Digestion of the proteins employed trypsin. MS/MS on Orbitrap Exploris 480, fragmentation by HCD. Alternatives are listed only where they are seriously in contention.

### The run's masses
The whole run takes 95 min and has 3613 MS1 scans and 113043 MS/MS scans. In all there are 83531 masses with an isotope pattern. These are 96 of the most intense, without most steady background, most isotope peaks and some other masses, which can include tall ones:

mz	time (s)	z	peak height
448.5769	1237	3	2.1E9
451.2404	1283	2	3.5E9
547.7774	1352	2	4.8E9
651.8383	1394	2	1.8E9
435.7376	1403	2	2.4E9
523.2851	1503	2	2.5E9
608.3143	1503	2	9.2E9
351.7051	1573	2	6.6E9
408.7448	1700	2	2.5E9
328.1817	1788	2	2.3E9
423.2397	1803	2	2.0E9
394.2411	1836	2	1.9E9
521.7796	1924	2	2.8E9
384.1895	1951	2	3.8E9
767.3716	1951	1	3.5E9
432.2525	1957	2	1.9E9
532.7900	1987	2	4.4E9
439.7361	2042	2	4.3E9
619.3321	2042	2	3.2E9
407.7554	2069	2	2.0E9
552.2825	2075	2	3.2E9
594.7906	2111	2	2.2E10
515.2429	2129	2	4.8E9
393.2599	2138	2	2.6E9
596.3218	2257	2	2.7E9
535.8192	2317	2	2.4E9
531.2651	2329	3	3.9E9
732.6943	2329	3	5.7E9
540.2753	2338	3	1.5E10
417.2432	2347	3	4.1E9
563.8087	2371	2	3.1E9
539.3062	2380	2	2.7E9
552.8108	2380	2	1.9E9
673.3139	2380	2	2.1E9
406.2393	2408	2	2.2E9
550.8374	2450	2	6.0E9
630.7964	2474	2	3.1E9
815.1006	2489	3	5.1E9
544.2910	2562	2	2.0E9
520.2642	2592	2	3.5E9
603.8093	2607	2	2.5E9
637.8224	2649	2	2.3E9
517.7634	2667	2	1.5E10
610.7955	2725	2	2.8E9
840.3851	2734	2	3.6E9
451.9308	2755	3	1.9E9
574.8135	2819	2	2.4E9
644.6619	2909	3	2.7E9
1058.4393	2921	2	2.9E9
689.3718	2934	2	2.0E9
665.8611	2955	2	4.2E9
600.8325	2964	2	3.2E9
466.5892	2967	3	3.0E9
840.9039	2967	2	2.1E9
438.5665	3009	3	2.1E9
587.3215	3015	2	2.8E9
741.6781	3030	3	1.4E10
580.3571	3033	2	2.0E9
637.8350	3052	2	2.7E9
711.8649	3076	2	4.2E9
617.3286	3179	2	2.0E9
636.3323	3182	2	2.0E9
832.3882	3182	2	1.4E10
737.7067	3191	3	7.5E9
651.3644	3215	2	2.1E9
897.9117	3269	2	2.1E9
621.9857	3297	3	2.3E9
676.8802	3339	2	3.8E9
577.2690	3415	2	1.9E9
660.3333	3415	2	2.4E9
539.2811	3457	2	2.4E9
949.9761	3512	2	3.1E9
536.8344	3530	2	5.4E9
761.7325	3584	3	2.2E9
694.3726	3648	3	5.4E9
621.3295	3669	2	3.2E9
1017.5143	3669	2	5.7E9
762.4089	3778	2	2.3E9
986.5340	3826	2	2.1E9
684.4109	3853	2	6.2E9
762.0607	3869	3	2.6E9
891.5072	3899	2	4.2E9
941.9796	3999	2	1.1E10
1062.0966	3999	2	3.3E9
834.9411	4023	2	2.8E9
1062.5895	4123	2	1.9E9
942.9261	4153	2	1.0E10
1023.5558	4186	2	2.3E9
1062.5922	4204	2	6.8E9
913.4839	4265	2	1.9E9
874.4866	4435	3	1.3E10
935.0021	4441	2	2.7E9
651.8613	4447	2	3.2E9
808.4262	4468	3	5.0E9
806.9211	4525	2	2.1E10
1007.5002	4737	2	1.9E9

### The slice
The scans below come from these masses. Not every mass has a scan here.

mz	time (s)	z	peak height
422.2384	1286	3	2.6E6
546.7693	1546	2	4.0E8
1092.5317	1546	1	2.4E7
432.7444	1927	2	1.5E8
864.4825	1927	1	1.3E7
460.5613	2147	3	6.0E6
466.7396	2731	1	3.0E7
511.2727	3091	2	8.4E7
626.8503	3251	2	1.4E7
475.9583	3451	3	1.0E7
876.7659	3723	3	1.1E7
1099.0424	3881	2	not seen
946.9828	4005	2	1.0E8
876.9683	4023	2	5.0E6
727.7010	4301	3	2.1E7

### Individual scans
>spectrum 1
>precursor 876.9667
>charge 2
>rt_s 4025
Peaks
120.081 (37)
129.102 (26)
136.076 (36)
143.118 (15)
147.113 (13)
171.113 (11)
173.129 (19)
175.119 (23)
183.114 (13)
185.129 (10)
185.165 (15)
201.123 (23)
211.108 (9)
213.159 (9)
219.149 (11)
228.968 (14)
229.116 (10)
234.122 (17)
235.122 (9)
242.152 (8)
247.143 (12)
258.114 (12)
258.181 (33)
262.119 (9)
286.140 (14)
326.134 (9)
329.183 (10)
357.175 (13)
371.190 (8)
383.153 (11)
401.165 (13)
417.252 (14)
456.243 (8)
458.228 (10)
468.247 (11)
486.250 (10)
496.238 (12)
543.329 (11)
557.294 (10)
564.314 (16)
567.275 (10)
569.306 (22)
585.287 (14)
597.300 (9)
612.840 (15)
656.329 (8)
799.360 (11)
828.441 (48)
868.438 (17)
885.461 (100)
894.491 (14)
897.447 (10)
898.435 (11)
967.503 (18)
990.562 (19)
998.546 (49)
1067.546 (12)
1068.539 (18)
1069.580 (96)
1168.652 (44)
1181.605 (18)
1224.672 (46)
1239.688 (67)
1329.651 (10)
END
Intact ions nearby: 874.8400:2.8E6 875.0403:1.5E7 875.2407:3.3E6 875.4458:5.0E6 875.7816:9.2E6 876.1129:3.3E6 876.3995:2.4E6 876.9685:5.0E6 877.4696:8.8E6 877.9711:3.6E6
Plausible peptides: no reliable match

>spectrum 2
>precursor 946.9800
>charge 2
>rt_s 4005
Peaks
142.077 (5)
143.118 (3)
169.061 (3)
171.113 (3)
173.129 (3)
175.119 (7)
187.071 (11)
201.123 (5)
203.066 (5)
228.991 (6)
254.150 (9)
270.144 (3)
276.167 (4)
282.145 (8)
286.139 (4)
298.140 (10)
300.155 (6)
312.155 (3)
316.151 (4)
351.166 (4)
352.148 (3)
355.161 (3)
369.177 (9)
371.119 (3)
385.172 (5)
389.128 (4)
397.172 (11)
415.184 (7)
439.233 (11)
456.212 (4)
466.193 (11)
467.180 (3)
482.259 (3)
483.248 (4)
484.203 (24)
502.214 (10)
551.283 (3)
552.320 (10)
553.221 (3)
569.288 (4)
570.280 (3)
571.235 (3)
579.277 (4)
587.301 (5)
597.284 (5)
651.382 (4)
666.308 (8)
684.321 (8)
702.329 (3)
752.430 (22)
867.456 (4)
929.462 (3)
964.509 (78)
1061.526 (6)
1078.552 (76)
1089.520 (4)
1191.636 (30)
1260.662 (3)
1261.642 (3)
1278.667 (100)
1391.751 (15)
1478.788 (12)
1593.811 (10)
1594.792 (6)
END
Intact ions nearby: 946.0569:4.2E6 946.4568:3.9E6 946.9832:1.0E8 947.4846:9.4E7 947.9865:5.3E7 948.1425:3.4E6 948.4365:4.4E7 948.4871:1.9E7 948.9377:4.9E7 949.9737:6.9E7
Plausible peptides: unassigned

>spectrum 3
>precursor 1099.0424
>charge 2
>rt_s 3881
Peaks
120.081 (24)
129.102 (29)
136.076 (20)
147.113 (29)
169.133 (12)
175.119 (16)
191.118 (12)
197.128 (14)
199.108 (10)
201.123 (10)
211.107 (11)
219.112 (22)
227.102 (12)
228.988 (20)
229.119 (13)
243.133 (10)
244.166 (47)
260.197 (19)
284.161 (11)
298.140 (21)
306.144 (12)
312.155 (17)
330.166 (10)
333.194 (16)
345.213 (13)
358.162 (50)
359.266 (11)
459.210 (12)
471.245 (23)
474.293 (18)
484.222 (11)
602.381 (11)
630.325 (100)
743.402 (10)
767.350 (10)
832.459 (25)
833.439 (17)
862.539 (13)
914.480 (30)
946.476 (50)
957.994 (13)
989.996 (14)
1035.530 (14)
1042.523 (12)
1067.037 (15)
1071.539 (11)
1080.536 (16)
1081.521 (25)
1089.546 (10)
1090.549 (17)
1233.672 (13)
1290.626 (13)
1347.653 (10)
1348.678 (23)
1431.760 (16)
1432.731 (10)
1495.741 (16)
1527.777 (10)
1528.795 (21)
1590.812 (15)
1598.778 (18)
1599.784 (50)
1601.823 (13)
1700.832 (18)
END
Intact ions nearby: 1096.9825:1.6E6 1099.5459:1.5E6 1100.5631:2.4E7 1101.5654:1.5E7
Plausible peptides:
#1 AFSPEGLM(+15.99)DQQDFLKDVIK (99%)
Marked peaks:
* 120.081 = F immonium
* 129.102 = y1-H2O
* 147.113 = y1
* 191.118 = a2
* 219.112 = b2
* 260.197 = y2
* 306.144 = b3
* 359.266 = y3
* 474.293 = y4
* 602.381 = y5
* 833.439 = y14++
* 862.539 = y7
* 914.480 = y16-CH4SO++
* 946.476 = y16++
* 957.994 = y17-CH4SO++
* 989.996 = y17++
* 1233.672 = y10
* 1495.741 = y12
* 1590.812 = y13-H2O

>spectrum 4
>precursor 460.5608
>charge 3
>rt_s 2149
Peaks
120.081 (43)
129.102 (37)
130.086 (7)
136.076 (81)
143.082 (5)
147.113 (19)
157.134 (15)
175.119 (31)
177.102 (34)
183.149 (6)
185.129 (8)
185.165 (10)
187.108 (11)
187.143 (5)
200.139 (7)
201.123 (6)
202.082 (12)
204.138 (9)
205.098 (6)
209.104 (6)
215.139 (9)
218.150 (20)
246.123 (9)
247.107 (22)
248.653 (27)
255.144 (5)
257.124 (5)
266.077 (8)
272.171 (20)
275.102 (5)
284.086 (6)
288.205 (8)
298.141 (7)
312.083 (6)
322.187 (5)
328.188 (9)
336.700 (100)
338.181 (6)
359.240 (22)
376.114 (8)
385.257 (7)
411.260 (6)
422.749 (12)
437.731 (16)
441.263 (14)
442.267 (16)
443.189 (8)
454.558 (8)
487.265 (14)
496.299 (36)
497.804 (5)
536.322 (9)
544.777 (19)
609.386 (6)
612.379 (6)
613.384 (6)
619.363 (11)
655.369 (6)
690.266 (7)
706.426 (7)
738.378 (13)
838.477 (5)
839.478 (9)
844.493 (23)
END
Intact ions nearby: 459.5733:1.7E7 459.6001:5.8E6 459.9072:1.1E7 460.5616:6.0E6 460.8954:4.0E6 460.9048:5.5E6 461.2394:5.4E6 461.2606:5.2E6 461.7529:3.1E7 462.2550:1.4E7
Plausible peptides:
#1 QYDVSDPFRPR (95%)
Marked peaks:
* 120.081 = F immonium
* 136.076 = Y immonium
* 175.119 = y1
* 255.144 = y2-NH3
* 272.171 = y2
* 275.102 = b2-NH3
* 328.188 = y5-NH3++
* 336.700 = y5++
* 437.731 = y7++
* 454.558 = p-H2O+++
* 487.265 = y8++
* 544.777 = y9++
* 655.369 = y5-NH3
* 690.266 = b6-H2O

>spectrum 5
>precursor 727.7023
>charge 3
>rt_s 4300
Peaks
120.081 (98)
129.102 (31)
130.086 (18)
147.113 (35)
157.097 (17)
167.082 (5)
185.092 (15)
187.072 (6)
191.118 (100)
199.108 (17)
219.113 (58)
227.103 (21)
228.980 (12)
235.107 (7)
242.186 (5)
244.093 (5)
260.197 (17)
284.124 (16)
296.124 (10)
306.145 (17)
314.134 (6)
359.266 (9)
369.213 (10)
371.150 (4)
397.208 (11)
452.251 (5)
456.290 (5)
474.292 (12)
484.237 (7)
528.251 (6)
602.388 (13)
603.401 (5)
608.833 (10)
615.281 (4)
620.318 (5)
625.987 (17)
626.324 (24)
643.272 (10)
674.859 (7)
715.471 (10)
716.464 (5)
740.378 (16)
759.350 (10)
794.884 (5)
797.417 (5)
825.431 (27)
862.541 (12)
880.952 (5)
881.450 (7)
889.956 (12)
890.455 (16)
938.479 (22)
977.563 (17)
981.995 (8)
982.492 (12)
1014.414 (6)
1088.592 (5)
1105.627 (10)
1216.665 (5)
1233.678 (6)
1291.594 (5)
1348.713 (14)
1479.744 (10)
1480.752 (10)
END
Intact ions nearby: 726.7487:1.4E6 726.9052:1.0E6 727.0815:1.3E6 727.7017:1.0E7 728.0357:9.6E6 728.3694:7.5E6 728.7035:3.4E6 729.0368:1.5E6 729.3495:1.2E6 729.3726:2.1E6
Compared with scan 3, this peptide measures about 15.99 Da lighter. Shared peaks include that scan's b3, y1, y2, y3, y4, y5, y7 and y10. Moved by the same mass, divided by the ion's charge: scan 3's y12 to 1479.744, y14++ to 825.431, y16++ to 938.479, y17++ to 981.995.
Plausible peptides:
#1 AFSPEGLMDQQDFLKDVIK (99%)
Marked peaks:
* 120.081 = F immonium
* 129.102 = y1-H2O
* 130.086 = y1-NH3
* 147.113 = y1
* 157.097 = internal-SP-CO
* 167.082 = internal-SP-H2O
* 185.092 = internal-SP
* 187.072 = internal-EG
* 191.118 = a2
* 199.108 = internal-PE-CO
* 219.113 = b2
* 227.103 = internal-PE
* 235.107 = internal-FS
* 242.186 = y2-H2O
* 244.093 = internal-DQ
* 260.197 = y2
* 284.124 = internal-PEG
* 296.124 = internal-SPE-H2O
* 306.145 = b3
* 314.134 = internal-SPE
* 359.266 = y3
* 397.208 = internal-PEGL
* 474.292 = y4
* 528.251 = internal-PEGLM
* 602.388 = y5
* 608.833 = y10-NH3++
* 625.987 = y16+++
* 626.324 = y16+++ M+1
* 643.272 = internal-PEGLMD
* 674.859 = y11++
* 715.471 = y6
* 740.378 = y12++
* 825.431 = y14++
* 862.541 = y7
* 880.952 = y15-H2O++
* 881.450 = y15-H2O++ M+1
* 889.956 = y15++
* 890.455 = y15++ M+1
* 938.479 = y16++
* 977.563 = y8
* 981.995 = y17++
* 982.492 = y17++ M+1
* 1088.592 = y9-NH3
* 1105.627 = y9
* 1216.665 = y10-NH3
* 1233.678 = y10
* 1348.713 = y11
* 1479.744 = y12
* 1480.752 = y12 M+1

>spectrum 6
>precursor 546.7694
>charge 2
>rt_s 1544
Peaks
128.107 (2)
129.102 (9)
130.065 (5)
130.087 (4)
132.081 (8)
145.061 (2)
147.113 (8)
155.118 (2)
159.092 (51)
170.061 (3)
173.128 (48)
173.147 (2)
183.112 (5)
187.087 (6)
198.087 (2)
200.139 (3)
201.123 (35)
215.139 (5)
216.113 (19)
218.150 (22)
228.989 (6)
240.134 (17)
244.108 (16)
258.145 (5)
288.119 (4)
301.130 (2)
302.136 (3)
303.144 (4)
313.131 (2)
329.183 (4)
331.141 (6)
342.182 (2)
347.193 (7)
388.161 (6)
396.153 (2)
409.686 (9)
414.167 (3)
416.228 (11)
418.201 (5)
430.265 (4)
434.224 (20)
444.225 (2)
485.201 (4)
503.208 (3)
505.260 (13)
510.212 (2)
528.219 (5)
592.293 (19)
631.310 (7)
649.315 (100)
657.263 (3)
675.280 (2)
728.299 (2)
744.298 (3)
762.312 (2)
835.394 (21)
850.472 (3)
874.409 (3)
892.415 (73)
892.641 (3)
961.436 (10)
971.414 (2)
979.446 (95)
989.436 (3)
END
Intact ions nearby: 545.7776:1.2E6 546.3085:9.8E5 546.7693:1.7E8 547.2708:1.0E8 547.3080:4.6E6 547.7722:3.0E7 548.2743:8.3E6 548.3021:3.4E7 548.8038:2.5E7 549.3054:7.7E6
Plausible peptides:
#1 ISGWGSASEAK (99%)
Marked peaks:
* 129.102 = y1-H2O
* 130.087 = y1-NH3
* 145.061 = internal-SG
* 147.113 = y1
* 159.092 = W immonium
* 173.128 = a2
* 183.112 = b2-H2O
* 200.139 = y2-H2O
* 201.123 = b2
* 216.113 = internal-GW-CO
* 218.150 = y2
* 240.134 = b3-H2O
* 244.108 = internal-GW
* 258.145 = b3
* 288.119 = internal-ASE
* 301.130 = internal-GWG
* 313.131 = internal-SGW-H2O
* 329.183 = y3-H2O
* 331.141 = internal-SGW
* 347.193 = y3
* 388.161 = internal-SGWG
* 409.686 = y8-NH3++
* 416.228 = a4
* 418.201 = y8++
* 434.224 = y4
* 444.225 = b4
* 505.260 = y5
* 592.293 = y6
* 631.310 = y7-H2O
* 649.315 = y7
* 835.394 = y8
* 874.409 = y9-H2O
* 892.415 = y9
* 961.436 = y10-H2O
* 979.446 = y10

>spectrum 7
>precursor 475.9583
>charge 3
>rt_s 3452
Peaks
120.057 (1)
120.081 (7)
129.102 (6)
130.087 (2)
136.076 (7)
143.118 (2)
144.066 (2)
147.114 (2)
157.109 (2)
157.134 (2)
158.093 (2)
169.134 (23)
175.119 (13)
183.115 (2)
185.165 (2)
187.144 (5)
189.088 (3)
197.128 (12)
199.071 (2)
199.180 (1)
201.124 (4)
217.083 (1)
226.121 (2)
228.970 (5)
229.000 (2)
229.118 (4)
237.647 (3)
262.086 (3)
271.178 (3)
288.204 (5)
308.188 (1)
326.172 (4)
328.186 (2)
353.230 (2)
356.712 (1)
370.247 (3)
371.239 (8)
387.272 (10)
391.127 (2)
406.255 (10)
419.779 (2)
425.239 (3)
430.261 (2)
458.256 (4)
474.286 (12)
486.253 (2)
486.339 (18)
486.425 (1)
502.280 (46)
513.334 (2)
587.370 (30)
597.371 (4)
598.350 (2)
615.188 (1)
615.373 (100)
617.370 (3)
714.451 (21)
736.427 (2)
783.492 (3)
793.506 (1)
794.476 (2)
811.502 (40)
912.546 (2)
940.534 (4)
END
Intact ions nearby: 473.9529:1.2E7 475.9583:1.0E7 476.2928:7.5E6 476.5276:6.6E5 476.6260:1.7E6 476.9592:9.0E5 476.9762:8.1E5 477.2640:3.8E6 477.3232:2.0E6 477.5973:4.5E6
Plausible peptides:
#1 R(+14.02)LAM(+15.99)IPVEVVLR (85%)
Marked peaks:
* 157.109 = y1-H2O
* 158.093 = y1-NH3
* 169.134 = internal-PV-CO
* 175.119 = y1
* 197.128 = internal-PV
* 201.124 = internal-VE-CO
* 229.118 = internal-VE
* 271.178 = y2-NH3
* 288.204 = y2
* 308.188 = b5++
* 326.172 = internal-PVE
* 328.186 = internal-VEV
* 356.712 = b6++
* 370.247 = y3-NH3
* 387.272 = y3
* 406.255 = y7++
* 425.239 = internal-PVEV
* 474.286 = a4
* 486.339 = y4
* 502.280 = b4
* 597.371 = y5-H2O
* 617.370 = b11-H2O++
* 714.451 = y6
* 794.476 = y7-NH3
* 940.534 = b8

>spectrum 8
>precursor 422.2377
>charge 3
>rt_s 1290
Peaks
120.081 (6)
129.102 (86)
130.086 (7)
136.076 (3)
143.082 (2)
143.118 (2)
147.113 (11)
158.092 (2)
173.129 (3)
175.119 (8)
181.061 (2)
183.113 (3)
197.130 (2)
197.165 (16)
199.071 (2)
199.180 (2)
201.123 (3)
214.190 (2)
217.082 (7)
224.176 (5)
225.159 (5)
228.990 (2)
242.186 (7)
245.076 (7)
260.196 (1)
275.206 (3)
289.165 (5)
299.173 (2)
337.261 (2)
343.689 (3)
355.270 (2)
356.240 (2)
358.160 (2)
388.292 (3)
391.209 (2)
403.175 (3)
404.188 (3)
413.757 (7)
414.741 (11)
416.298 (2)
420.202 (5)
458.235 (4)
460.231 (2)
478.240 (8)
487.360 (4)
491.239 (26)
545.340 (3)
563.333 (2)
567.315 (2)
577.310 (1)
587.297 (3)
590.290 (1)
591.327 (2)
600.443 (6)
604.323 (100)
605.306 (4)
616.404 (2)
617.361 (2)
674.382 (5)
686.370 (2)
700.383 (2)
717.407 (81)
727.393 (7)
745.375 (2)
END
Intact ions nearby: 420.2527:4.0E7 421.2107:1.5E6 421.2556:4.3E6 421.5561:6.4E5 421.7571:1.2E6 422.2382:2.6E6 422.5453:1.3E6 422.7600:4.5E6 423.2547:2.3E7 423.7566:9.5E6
Plausible peptides:
#1 RYASIEEIRK (85%)
Marked peaks:
* 129.102 = y1-H2O
* 130.086 = y1-NH3
* 136.076 = Y immonium
* 147.113 = y1
* 391.209 = b3
* 416.298 = y3
* 460.231 = b4-H2O
* 478.240 = b4
* 545.340 = y4
* 563.333 = a5
* 591.327 = b5
* 674.382 = y5

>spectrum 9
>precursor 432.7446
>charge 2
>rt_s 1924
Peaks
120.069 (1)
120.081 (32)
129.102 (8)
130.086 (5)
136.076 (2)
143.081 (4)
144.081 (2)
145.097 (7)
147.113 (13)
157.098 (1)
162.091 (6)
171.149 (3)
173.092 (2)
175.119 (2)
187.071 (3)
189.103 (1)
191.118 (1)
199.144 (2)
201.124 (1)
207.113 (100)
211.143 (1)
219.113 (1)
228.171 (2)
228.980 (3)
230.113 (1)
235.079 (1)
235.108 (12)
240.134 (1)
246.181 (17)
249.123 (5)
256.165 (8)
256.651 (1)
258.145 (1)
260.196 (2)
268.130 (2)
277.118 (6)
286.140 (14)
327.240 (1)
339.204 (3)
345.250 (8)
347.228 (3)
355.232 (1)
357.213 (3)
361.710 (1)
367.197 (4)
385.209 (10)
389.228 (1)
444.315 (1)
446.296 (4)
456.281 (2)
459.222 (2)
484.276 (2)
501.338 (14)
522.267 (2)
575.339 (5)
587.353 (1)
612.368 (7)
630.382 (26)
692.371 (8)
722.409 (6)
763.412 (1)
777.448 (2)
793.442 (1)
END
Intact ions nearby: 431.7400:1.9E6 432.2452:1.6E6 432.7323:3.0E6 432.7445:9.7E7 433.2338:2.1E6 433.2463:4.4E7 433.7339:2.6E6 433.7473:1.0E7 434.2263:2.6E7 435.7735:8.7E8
Plausible peptides:
#1 AAFEVTVK (99%)
Marked peaks:
* 120.081 = F immonium
* 129.102 = y1-H2O
* 130.086 = y1-NH3
* 143.081 = b2
* 147.113 = y1
* 228.171 = y2-H2O
* 246.181 = y2
* 347.228 = y3
* 361.710 = y6++
* 446.296 = y4
* 575.339 = y5
* 722.409 = y6
* 793.442 = y7

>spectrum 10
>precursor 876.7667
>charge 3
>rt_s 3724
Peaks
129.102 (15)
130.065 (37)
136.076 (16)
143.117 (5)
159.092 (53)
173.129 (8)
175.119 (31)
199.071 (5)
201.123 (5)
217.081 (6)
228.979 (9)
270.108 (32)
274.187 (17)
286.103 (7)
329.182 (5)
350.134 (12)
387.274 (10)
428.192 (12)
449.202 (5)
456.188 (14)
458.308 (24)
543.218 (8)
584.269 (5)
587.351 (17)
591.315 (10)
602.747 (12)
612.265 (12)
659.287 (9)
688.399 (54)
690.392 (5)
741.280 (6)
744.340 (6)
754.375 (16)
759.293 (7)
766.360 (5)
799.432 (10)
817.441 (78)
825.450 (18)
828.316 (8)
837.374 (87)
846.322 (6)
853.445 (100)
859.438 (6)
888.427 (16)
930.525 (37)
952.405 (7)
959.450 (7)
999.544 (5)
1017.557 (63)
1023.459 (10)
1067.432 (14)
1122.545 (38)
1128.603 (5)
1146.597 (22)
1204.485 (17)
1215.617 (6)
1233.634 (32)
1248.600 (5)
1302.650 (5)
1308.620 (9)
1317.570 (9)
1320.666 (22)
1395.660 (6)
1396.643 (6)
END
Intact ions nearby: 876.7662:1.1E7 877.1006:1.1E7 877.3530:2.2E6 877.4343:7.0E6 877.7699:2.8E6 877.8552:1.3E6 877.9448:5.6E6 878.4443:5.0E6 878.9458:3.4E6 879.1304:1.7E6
Plausible peptides:
#1 KLYGEYVPGDWSSESLETEAIVR (99%)
Marked peaks:
* 136.076 = Y immonium
* 159.092 = W immonium
* 173.129 = internal-SL-CO
* 175.119 = y1
* 199.071 = internal-SE-H2O
* 201.123 = internal-SL
* 217.081 = internal-SE
* 270.108 = internal-PGD
* 274.187 = y2
* 350.134 = internal-YGE
* 387.274 = y3
* 449.202 = internal-GEYV
* 456.188 = internal-PGDW
* 458.308 = y4
* 543.218 = internal-PGDWS
* 587.351 = y5
* 591.315 = b5
* 688.399 = y6
* 754.375 = b6
* 799.432 = y7-H2O
* 817.441 = y7
* 825.450 = a7
* 853.445 = b7
* 888.427 = y16++
* 930.525 = y8
* 999.544 = y9-H2O
* 1017.557 = y9
* 1122.545 = b10
* 1146.597 = y10
* 1215.617 = y11-H2O
* 1233.634 = y11
* 1302.650 = y12-H2O
* 1308.620 = b11
* 1320.666 = y12
* 1395.660 = b12

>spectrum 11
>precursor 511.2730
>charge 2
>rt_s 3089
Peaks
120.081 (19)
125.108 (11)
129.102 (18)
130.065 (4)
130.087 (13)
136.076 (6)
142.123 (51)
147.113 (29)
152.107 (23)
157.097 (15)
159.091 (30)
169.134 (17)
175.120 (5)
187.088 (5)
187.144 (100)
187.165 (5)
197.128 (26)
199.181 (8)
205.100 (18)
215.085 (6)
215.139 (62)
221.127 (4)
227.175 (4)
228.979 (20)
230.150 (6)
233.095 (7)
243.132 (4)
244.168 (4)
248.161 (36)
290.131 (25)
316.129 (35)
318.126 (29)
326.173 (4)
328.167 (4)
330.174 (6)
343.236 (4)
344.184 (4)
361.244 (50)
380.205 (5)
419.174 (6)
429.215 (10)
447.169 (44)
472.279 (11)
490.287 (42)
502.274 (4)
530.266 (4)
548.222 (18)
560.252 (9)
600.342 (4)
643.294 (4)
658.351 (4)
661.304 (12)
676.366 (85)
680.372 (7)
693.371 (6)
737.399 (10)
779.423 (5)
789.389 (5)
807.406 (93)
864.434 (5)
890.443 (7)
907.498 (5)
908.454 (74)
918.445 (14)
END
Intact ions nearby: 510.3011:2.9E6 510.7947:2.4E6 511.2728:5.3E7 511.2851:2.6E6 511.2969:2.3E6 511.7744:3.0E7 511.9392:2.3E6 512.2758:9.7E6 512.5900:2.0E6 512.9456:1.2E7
Plausible peptides:
#1 LTMWELTK (99%)
Marked peaks:
* 129.102 = y1-H2O
* 130.087 = y1-NH3
* 147.113 = y1
* 159.091 = W immonium
* 187.144 = a2
* 197.128 = b2-H2O
* 205.100 = internal-TM-CO
* 215.085 = internal-TM-H2O
* 215.139 = b2
* 230.150 = y2-H2O
* 233.095 = internal-TM
* 243.132 = internal-EL
* 248.161 = y2
* 290.131 = internal-MW-CO
* 316.129 = internal-WE
* 318.126 = internal-MW
* 326.173 = internal-ELT-H2O
* 328.167 = b3-H2O
* 330.174 = y5-NH3++
* 343.236 = y3-H2O
* 344.184 = internal-ELT
* 361.244 = y3
* 419.174 = internal-TMW
* 429.215 = internal-WEL
* 447.169 = internal-MWE
* 472.279 = y4-H2O
* 490.287 = y4
* 560.252 = internal-MWEL
* 643.294 = b5-H2O
* 658.351 = y5-H2O
* 661.304 = b5
* 676.366 = y5
* 789.389 = y6-H2O
* 807.406 = y6
* 890.443 = y7-H2O
* 908.454 = y7

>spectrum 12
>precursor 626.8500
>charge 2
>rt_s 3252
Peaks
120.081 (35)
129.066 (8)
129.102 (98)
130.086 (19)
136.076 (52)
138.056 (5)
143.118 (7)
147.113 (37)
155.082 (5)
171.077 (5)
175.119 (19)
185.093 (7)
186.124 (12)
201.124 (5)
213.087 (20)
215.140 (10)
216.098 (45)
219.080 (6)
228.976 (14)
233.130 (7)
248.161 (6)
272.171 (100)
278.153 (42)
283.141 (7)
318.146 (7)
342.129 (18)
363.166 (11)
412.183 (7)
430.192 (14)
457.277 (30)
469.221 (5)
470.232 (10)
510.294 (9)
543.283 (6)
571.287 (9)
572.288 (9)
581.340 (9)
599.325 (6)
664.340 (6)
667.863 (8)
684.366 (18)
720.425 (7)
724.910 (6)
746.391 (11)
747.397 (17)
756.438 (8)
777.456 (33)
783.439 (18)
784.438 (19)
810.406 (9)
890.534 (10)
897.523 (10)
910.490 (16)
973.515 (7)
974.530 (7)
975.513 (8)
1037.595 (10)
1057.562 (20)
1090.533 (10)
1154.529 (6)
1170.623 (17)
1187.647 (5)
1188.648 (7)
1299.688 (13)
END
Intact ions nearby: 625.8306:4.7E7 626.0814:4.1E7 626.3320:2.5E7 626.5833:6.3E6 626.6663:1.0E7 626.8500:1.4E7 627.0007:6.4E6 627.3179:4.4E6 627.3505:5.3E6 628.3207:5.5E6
Plausible peptides:
#1 TNFLGPIYVTK (99%)
Marked peaks:
* 120.081 = F immonium
* 129.102 = y1-H2O
* 130.086 = y1-NH3
* 136.076 = Y immonium
* 147.113 = y1
* 216.098 = b2
* 248.161 = y2
* 363.166 = b3
* 510.294 = y4
* 720.425 = y6
* 777.456 = y7
* 890.534 = y8
* 1037.595 = y9

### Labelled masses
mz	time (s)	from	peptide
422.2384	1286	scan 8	RYASIEEIRK
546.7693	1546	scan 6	ISGWGSASEAK
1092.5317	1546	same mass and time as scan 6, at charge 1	ISGWGSASEAK
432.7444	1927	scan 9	AAFEVTVK
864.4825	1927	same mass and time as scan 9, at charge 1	AAFEVTVK
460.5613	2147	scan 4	QYDVSDPFRPR
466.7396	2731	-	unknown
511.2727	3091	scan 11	LTMWELTK
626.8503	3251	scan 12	TNFLGPIYVTK
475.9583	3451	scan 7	R(+14.02)LAM(+15.99)IPVEVVLR
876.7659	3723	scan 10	KLYGEYVPGDWSSESLETEAIVR
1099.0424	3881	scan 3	AFSPEGLM(+15.99)DQQDFLKDVIK
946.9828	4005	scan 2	unknown
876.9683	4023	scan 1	unknown
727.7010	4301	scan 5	AFSPEGLMDQQDFLKDVIK